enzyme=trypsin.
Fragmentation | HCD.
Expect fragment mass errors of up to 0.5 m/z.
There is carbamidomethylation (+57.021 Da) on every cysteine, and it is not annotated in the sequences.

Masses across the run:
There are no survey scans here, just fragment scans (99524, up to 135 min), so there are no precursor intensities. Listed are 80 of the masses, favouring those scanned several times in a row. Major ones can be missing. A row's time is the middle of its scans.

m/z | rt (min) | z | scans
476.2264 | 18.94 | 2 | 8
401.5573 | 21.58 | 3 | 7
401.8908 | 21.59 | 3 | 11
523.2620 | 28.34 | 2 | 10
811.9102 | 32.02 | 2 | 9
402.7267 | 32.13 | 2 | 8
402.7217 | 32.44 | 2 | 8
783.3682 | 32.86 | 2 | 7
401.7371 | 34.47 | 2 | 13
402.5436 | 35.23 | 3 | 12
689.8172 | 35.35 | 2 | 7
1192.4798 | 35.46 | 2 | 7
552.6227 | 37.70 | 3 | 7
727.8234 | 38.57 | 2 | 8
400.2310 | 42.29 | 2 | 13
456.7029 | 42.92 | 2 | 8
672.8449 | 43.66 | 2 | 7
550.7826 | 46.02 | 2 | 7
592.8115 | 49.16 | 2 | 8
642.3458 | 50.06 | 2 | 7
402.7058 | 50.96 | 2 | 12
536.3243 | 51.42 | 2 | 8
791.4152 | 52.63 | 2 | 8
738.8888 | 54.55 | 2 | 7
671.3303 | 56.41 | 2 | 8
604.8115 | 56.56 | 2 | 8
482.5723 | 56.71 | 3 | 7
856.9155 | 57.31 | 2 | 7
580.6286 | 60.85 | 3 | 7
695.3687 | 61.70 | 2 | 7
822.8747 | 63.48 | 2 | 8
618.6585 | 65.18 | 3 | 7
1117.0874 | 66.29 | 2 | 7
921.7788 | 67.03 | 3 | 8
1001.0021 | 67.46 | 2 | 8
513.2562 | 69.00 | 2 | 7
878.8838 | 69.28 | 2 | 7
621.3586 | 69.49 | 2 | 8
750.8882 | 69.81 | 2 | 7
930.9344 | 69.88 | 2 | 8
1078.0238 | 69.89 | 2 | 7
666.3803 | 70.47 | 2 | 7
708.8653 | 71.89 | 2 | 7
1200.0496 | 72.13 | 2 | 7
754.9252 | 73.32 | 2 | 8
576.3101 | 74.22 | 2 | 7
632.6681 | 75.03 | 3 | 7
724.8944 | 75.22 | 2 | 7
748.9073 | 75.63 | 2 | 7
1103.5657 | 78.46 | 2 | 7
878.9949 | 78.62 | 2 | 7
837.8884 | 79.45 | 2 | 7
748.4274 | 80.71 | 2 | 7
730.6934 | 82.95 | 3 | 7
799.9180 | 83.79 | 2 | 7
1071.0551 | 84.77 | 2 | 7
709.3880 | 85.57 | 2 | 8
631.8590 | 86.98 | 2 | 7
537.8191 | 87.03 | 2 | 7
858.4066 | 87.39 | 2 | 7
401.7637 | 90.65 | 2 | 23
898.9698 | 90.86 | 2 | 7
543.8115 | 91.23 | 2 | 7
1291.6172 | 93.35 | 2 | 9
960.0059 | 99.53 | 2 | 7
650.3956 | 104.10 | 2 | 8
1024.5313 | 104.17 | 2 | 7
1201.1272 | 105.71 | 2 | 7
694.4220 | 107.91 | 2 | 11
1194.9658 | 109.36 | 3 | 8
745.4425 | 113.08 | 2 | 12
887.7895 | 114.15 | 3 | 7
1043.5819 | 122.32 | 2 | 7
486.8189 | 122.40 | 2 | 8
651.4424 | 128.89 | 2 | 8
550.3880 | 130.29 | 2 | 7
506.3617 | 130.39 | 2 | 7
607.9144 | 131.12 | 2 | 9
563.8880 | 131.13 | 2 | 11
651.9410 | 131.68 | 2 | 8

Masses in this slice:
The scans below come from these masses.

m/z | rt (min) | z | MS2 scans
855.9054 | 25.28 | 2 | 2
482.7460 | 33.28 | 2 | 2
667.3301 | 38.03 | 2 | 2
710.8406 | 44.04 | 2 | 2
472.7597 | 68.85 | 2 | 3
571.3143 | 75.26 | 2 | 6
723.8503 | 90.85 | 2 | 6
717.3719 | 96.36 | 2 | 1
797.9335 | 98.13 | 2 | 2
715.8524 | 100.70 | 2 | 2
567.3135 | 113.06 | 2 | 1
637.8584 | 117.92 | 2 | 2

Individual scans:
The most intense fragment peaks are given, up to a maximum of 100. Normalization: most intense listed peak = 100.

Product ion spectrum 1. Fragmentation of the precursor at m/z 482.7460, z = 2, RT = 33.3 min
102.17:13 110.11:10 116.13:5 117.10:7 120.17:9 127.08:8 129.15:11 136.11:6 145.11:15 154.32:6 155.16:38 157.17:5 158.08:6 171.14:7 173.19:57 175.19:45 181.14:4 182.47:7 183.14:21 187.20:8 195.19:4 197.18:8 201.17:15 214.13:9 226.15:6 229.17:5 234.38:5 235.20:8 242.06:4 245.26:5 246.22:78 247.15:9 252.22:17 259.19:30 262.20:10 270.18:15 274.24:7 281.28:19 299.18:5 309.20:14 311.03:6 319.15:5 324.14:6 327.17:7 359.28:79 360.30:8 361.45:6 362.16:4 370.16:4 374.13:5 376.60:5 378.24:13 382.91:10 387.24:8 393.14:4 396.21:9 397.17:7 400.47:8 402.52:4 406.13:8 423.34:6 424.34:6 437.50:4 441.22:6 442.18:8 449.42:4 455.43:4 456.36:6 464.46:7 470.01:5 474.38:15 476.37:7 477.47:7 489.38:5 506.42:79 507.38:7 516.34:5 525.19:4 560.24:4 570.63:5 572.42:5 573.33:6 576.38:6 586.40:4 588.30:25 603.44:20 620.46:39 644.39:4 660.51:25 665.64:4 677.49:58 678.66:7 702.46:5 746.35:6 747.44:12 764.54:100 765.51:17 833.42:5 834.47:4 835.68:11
Peak annotations:
ion	m/z
y7	764.54
y4	506.42
y3	359.28
y2	246.22
y6	677.49
a2	173.19
y1	175.19
y5	620.46
b6-18	588.30
b2-18	183.14
y5-17	603.44
y7 isotope	765.51
b3-18	270.18
b2	201.17
a1	102.17
y7-17	747.44
y7^2	382.91
immonium F	120.17
y3 isotope	360.30
y4 isotope	507.38
y6 isotope	678.66
b4-18	327.17
b5-18	441.22
y4-17	489.38
y1-18	157.17
y2-17	229.17
b7-17	702.46
Hits:
#1 EASGNFIAR, 0.99

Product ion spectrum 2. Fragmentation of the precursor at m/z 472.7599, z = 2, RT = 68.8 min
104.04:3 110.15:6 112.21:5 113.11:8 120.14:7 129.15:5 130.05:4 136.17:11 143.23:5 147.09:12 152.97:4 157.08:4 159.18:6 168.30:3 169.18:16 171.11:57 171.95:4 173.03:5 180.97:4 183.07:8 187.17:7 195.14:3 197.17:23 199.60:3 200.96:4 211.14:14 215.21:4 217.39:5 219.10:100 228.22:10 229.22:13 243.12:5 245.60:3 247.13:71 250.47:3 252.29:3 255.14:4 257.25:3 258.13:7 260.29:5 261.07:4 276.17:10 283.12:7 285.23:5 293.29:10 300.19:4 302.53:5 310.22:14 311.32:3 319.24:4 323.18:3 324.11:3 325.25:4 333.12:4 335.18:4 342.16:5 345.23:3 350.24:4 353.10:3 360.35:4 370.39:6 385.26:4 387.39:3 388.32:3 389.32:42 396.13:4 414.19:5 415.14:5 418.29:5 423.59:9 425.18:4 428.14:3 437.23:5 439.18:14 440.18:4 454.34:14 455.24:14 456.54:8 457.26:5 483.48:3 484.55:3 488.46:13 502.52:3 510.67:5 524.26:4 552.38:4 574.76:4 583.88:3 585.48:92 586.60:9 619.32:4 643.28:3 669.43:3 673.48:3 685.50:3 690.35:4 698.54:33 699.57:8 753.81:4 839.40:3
Peak annotations:
ion	m/z
a2	219.10
y5	585.48
b2	247.13
y3	389.32
y6	698.54
b4-18	439.18
b2-18	229.22
y4	488.46
y1	147.09
y2	276.17
y5^2	293.29
y5 isotope	586.60
y6 isotope	699.57
b4	457.26
b3-18	342.16
b4-18 isotope	440.18
b3	360.35
b6	669.43
immonium M	104.04
Hits:
#1 DMLPVLEK, 0.99

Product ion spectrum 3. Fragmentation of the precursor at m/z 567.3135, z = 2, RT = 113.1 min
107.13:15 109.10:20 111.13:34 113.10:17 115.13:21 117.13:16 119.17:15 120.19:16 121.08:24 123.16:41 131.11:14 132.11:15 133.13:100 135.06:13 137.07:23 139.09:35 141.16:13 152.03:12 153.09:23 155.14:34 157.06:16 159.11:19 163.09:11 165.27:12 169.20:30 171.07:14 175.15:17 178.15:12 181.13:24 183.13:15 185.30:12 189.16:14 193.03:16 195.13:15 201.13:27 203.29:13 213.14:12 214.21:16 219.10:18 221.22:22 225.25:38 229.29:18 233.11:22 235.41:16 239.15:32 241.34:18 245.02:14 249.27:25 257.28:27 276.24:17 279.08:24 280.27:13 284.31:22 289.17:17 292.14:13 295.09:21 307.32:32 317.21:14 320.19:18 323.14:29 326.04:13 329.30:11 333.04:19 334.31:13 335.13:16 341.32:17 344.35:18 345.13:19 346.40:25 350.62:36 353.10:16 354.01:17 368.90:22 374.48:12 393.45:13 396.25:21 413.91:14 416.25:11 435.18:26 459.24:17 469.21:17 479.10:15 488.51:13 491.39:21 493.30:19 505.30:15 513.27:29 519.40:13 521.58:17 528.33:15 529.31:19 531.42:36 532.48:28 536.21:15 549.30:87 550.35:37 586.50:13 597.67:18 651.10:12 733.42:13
Peak annotations:
ion	m/z
y5	513.27
b2	249.27
a2	221.22
b3	320.19
y3	317.21
Hits:
#1 FTATEAVPVAK, 0.90

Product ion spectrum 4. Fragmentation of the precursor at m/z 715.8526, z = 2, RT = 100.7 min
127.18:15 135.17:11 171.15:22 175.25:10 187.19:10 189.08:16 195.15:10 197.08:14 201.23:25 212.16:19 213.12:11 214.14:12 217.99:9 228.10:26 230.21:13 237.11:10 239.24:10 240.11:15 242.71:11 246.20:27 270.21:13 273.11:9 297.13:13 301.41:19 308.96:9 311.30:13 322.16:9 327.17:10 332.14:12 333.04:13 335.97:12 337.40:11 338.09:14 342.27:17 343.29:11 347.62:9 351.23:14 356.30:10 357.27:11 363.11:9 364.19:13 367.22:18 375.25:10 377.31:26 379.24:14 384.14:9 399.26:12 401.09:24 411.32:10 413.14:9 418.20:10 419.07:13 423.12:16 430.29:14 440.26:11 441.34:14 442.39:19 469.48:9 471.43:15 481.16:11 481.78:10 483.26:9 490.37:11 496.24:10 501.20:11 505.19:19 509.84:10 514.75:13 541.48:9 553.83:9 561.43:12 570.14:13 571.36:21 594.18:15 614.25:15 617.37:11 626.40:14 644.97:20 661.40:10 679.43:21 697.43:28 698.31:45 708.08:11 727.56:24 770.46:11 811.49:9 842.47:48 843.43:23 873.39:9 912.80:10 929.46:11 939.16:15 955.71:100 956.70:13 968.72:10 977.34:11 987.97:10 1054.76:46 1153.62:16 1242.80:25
Peak annotations:
ion	m/z
y7	955.71
y6	842.47
y8	1054.76
b3	246.20
b4	377.31
y10	1242.80
y5	727.56
y6 isotope	843.43
b2-18	171.15
b6-18	571.36
b2	189.08
y7 isotope	956.70
y1	175.25
Hits:
#1 STGMVLDFIEYR, 0.99

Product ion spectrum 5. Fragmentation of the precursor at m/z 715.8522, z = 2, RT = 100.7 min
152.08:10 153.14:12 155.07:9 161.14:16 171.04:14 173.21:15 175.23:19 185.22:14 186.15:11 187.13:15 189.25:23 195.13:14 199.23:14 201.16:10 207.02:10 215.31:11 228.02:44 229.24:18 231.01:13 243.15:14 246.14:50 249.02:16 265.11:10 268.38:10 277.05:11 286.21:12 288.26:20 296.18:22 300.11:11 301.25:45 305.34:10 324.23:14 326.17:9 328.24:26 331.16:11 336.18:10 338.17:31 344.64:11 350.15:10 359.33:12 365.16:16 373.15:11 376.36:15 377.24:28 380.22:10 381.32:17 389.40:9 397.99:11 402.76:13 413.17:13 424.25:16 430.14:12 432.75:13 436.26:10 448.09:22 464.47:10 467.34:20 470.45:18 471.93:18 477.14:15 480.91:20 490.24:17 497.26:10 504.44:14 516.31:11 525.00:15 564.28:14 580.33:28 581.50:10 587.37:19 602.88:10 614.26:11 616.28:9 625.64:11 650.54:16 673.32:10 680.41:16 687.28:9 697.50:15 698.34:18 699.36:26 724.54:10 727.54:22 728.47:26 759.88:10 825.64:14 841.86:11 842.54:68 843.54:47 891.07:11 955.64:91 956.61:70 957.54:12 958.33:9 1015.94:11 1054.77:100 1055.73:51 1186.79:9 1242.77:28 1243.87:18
The same precursor as scan 4 and at about the same time. The peaks in common include scan 4's b3, b4, y1, y5, y6, y7, y8 and y10.
Peak annotations:
ion	m/z
y8	1054.77
y7	955.64
y7 isotope	956.61
y6	842.54
y8 isotope	1055.73
b3	246.14
y6 isotope	843.54
y2	338.17
y10	1242.77
y4	580.33
b4	377.24
b2	189.25
y5	727.54
y3	467.34
y1	175.23
y10 isotope	1243.87
a2	161.14
b4-18	359.33
y4 isotope	581.50
Hits:
#1 STGMVLDFIEYR, 0.99

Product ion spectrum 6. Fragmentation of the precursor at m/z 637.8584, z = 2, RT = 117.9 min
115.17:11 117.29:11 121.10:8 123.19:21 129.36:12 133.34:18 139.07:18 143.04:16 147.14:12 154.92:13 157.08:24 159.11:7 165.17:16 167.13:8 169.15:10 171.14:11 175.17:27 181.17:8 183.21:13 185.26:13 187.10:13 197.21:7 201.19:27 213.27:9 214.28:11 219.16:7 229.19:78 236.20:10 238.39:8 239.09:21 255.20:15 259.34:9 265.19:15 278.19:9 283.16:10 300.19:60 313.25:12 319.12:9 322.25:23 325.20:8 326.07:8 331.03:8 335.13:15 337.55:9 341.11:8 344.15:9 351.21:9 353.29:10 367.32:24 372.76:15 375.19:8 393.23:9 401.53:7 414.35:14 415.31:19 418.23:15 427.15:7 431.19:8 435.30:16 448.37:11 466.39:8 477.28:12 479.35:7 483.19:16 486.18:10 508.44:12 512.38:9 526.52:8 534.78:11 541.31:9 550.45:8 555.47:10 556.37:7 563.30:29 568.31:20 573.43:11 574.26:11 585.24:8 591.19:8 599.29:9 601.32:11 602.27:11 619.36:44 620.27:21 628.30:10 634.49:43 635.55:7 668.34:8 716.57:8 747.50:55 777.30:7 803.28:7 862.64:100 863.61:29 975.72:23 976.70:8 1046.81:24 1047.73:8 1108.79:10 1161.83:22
Peak annotations:
ion	m/z
y7	862.64
b2	229.19
b3	300.19
y6	747.50
y5	634.49
y7 isotope	863.61
y4	563.30
a2	201.19
y1	175.17
y9	1046.81
y1-18	157.08
y2	322.25
y8	975.72
y10	1161.83
y3	435.30
y8 isotope	976.70
y9 isotope	1047.73
y5 isotope	635.55
y8-18^2	479.35
Hits:
#1 LDALDLAQLFR, 0.99

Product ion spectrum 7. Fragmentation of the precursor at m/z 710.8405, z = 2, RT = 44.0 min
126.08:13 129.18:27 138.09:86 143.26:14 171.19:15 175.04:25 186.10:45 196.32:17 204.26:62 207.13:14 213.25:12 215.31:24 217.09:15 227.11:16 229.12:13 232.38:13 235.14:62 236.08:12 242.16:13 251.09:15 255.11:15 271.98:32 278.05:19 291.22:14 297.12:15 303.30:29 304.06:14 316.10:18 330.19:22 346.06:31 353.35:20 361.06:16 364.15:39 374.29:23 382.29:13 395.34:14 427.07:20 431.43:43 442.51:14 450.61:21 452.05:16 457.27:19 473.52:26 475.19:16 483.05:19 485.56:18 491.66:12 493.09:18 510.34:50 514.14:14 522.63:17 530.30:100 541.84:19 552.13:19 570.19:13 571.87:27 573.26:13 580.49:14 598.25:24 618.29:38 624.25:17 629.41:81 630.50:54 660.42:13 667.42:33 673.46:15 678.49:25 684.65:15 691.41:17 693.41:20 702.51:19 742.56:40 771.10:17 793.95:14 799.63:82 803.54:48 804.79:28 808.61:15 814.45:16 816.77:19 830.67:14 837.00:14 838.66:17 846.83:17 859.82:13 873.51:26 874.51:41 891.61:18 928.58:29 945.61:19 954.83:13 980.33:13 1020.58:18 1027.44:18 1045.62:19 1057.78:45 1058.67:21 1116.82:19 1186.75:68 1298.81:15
Peak annotations:
ion	m/z
y5	530.30
y8	799.63
y6	629.41
y11	1186.75
b2	235.14
y10	1057.78
y4	431.43
y7	742.56
b3	364.15
b3-18	346.06
y9	928.58
y3	303.30
b8-18	873.51
y1	175.04
y10 isotope	1058.67
b8	891.61
b4	493.09
b4-18	475.19
b2-18	217.09
a2	207.13
y2	232.38
Hits:
#1 M[Oxidation]SEEEGIVVQAGR, 0.99

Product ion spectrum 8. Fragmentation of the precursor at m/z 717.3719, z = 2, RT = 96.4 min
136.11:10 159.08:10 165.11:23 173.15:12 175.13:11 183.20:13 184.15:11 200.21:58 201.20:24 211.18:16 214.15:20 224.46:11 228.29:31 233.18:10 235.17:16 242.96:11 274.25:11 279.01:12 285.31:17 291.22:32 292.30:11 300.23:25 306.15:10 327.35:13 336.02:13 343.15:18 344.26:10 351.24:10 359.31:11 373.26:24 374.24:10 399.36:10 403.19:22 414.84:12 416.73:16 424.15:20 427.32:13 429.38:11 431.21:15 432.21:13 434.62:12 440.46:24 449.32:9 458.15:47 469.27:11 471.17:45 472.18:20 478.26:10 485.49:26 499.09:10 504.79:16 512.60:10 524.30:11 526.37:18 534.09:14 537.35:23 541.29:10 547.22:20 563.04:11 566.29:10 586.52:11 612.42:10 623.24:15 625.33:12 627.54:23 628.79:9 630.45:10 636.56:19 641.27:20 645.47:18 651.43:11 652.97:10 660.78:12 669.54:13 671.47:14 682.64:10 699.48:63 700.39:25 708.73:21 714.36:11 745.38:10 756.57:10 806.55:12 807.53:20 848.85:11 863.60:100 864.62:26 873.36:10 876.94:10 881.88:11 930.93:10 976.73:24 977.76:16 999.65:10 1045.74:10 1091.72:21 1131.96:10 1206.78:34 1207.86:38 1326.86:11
Peak annotations:
ion	m/z
y8	863.60
a2	200.21
b4	458.15
y11	1206.78
b2	228.29
y8 isotope	864.62
y9	976.73
y3-17	373.26
y4	537.35
precursor-18^2	708.73
y10	1091.72
y5	636.56
b3	343.15
y2-18	285.31
y9 isotope	977.76
b2-17	211.18
y7	806.55
y1	175.13
Hits:
#1 NLDDLGGLVFSQR, 0.99

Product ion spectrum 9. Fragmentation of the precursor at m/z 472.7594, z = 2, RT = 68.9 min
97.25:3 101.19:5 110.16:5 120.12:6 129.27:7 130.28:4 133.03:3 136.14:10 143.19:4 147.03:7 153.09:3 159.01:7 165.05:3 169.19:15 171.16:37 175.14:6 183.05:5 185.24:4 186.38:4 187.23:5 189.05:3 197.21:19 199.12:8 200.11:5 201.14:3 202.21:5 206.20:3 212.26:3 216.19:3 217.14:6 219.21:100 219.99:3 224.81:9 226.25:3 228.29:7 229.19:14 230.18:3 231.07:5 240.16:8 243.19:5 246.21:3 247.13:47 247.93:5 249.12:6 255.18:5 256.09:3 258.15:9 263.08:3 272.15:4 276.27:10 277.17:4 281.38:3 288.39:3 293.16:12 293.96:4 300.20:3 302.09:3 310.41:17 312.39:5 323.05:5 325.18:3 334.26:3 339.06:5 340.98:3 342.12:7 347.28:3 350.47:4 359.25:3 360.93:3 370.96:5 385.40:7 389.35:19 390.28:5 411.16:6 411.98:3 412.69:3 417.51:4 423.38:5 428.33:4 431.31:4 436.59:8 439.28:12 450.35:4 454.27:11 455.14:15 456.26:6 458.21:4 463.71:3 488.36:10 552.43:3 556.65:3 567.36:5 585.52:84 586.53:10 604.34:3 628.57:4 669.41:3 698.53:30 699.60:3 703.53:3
The same precursor as scan 2 and at about the same time. Shared peaks include that scan's b2, b6, y2, y3, y4, y5, y5^2 and y6.
Peak annotations:
ion	m/z
a2	219.21
y5	585.52
b2	247.13
y6	698.53
y3	389.35
b2-18	229.19
y5^2	293.16
b4-18	439.28
y2	276.27
y5 isotope	586.53
y4	488.36
y2-18	258.15
y3 isotope	390.28
y6 isotope	699.60
b6	669.41
Hits:
#1 DMLPVLEK, 0.99

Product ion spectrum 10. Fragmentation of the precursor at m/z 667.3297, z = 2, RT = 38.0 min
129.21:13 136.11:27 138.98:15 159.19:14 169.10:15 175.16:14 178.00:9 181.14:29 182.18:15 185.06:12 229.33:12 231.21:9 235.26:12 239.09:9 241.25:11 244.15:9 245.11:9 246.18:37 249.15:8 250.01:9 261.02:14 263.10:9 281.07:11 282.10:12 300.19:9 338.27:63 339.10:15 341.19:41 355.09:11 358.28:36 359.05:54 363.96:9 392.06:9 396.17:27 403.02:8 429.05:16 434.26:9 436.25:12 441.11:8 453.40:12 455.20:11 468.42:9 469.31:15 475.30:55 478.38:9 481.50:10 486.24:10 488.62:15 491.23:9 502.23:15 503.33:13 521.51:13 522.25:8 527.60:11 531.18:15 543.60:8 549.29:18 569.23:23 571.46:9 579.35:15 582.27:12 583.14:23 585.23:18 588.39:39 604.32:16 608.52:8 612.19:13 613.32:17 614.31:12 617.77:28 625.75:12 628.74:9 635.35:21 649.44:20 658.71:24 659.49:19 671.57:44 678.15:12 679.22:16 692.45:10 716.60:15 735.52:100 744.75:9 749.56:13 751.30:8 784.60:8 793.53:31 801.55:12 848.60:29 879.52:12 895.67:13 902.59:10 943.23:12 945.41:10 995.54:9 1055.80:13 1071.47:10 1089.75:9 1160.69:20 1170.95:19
Peak annotations:
ion	m/z
y6	735.52
y4	475.30
b4-17	341.19
y5	588.39
y2	246.18
b4	358.28
y7	848.60
b2-18	169.10
b5-17	469.31
a2	159.19
y1	175.16
b5	486.24
b3	244.15
Hits:
#1 VSGNQIM[Oxidation]INDAR, 0.99

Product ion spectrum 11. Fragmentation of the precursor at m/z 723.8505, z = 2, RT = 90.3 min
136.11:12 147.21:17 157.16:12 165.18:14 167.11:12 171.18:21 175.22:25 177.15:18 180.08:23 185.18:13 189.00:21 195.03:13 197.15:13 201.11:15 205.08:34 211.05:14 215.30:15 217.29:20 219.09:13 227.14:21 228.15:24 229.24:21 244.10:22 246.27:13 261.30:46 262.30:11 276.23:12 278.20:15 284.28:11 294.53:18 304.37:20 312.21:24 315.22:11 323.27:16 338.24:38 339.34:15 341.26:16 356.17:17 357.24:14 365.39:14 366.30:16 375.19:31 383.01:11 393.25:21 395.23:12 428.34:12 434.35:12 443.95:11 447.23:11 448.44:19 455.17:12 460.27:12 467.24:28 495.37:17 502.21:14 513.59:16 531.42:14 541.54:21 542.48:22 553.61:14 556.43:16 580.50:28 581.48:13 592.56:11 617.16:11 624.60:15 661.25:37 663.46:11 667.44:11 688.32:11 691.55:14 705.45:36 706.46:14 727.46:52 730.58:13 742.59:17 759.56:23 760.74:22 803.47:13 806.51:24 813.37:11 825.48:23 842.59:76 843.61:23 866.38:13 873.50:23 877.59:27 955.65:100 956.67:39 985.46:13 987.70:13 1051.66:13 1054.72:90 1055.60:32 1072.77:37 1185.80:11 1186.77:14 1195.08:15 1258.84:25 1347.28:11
Relative to scan 4, the neutral mass is about 16.00 Da heavier. The peaks in common include scan 4's b3, y1, y5, y6, y7 and y8. Moved by the same mass: that scan's b4 to 393.25, y10 to 1258.84.
Peak annotations:
ion	m/z
y7	955.65
y8	1054.72
y6	842.59
y5	727.46
y7 isotope	956.67
y2	338.24
y8 isotope	1055.60
b4-18	375.19
y4	580.50
y3	467.24
y10	1258.84
y1	175.22
b3-18	228.15
y6 isotope	843.61
b4	393.25
b2-18	171.18
a4	365.39
b3	246.27
y4 isotope	581.48
immonium Y	136.11
Hits:
#1 STGM[Oxidation]VLDFIEYR, 0.99

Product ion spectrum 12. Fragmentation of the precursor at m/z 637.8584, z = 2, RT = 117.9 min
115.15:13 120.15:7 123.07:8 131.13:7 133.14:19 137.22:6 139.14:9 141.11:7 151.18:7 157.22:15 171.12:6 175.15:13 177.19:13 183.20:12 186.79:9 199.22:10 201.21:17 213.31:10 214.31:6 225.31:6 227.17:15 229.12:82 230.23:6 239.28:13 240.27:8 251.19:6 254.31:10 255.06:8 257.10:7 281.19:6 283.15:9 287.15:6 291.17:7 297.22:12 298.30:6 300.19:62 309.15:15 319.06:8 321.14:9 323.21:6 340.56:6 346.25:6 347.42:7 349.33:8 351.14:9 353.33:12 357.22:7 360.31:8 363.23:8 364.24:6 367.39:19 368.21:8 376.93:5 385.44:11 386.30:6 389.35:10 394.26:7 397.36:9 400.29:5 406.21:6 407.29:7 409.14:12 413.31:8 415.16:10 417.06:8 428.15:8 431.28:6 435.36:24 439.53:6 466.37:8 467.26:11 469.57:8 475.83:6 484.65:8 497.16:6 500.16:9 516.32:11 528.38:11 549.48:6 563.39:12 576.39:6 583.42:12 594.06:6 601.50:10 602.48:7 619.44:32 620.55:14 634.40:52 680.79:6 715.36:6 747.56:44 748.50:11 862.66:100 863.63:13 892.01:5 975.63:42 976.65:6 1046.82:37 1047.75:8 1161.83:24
Same precursor as scan 6 and at about the same time. Shared peaks include that scan's y3, y4, y5, y6, y7, y8, y9 and y10.
Peak annotations:
ion	m/z
y7	862.66
b2	229.12
b3	300.19
y5	634.40
y6	747.56
y8	975.63
y9	1046.82
y3	435.36
y10	1161.83
a2	201.21
y1-18	157.22
y7 isotope	863.63
y1	175.15
y4	563.39
y6 isotope	748.50
b5	528.38
y9 isotope	1047.75
b4	413.31
immonium F	120.15
y8 isotope	976.65
Hits:
#1 LDALDLAQLFR, 0.99

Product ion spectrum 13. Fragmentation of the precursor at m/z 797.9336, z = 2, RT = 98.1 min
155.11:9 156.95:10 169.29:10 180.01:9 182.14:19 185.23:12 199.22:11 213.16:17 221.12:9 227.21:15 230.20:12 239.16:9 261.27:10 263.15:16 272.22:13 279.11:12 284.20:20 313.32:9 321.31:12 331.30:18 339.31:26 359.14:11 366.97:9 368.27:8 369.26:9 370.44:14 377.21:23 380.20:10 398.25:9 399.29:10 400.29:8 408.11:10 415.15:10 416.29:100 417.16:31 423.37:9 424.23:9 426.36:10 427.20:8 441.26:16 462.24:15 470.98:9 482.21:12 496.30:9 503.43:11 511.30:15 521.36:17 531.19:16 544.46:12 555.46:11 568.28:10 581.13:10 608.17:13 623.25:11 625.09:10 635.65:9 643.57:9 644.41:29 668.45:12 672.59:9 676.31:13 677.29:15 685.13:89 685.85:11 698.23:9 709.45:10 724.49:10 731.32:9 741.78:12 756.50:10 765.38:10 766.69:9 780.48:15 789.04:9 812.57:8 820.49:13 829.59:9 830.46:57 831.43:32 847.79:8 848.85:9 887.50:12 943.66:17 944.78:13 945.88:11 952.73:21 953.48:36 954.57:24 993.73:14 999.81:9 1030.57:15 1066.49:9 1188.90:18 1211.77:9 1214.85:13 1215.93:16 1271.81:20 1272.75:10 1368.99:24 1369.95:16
Peak annotations:
ion	m/z
y4	416.29
y13^2	685.13
y7	830.46
y7 isotope	831.43
y4 isotope	417.16
y6	644.41
y12	1271.81
y8	943.66
y5	531.19
b2	227.21
y9	1030.57
y11	1214.85
y8 isotope	944.78
a2	199.22
y12 isotope	1272.75
b8	765.38
y4-17	399.29
y4-18	398.25
precursor-18^2	789.04
Hits:
#1 ILPGPSSLWLDPSGR, 0.99

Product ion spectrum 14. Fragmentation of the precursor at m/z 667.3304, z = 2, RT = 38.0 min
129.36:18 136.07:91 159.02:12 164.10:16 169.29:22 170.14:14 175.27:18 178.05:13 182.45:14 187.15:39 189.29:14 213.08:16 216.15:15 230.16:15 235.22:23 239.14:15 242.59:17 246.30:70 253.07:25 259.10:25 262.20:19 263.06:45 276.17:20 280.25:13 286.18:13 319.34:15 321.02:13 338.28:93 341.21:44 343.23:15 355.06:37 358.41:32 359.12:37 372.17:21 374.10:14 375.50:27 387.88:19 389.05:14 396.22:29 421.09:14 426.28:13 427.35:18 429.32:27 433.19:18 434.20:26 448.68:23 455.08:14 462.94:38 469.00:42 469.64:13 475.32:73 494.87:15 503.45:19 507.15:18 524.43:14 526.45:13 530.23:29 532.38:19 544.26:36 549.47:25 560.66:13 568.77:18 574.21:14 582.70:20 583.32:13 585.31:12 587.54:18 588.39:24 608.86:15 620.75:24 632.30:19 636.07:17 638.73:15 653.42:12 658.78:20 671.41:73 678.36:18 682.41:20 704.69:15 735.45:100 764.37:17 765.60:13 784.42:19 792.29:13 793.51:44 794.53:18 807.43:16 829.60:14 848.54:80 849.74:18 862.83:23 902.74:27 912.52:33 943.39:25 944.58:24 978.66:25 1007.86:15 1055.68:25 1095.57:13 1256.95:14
The same precursor as scan 10 and at about the same time. Shared peaks include that scan's b4, y1, y2, y4, y5, y6 and y7.
Peak annotations:
ion	m/z
y6	735.45
y7	848.54
y4	475.32
y2	246.30
b4-17	341.21
b2	187.15
b4	358.41
y5	588.39
y1	175.27
y3-18	343.23
a3	216.15
Hits:
#1 VSGNQIM[Oxidation]INDAR, 0.99

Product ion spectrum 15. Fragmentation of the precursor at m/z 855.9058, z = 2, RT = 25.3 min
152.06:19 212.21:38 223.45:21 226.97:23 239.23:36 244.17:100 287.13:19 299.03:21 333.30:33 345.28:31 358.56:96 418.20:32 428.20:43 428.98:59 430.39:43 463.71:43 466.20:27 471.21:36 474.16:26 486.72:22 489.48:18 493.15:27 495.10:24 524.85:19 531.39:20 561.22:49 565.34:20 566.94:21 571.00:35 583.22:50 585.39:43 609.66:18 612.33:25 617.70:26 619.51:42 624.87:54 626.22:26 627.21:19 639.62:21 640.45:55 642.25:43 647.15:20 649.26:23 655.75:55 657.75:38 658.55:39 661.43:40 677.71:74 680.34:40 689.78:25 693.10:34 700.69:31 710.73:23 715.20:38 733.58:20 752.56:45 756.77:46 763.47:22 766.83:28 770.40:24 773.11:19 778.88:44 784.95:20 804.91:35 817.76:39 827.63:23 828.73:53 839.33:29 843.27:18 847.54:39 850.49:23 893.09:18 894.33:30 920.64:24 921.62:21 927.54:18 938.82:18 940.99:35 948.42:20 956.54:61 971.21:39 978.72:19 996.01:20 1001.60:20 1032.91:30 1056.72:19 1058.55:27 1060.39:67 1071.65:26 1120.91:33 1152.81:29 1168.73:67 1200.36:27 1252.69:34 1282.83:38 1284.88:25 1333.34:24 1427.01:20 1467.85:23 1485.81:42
Peak annotations:
ion	m/z
y2 or a2	244.17
b10	1168.73
b8	956.54
y8^2	428.98
b5	640.45
b3	428.20
y6	658.55
b11	1282.83
y10	1071.65
a5	612.33
b13	1467.85
Hits:
#1 [Acetyl]-TQRPDNTTPDNANPK, 0.99

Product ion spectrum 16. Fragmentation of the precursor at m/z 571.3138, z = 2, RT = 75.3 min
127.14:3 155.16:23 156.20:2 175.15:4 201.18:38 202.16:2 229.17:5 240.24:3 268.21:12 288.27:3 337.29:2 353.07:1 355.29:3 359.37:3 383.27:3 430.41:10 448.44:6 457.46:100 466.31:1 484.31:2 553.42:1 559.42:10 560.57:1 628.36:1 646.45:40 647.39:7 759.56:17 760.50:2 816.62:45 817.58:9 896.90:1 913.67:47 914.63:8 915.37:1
Peak annotations:
ion	m/z
y9^2	457.46
y9	913.67
y8	816.62
y6	646.45
a2	201.18
y7	759.56
y4	430.41
y5	559.42
y8 isotope	817.58
y9 isotope	914.63
y6 isotope	647.39
y9-18^2	448.44
b2	229.17
y1	175.15
b4	383.27
y3	359.37
a4	355.29
y2	288.27
y7 isotope	760.50
y5 isotope	560.57
Hits:
#1 DIPGLSEAALR, 0.99

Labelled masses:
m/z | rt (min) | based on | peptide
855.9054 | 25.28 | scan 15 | [Acetyl]-TQRPDNTTPDNANPK
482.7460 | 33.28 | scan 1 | EASGNFIAR
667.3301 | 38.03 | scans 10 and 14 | VSGNQIM[Oxidation]INDAR
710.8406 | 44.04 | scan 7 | M[Oxidation]SEEEGIVVQAGR
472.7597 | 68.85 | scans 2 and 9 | DMLPVLEK
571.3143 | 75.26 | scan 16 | DIPGLSEAALR
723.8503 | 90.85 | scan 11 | STGM[Oxidation]VLDFIEYR
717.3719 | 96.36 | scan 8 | NLDDLGGLVFSQR
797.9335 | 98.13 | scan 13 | ILPGPSSLWLDPSGR
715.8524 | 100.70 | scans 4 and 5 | STGMVLDFIEYR
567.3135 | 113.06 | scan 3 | FTATEAVPVAK
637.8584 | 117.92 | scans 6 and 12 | LDALDLAQLFR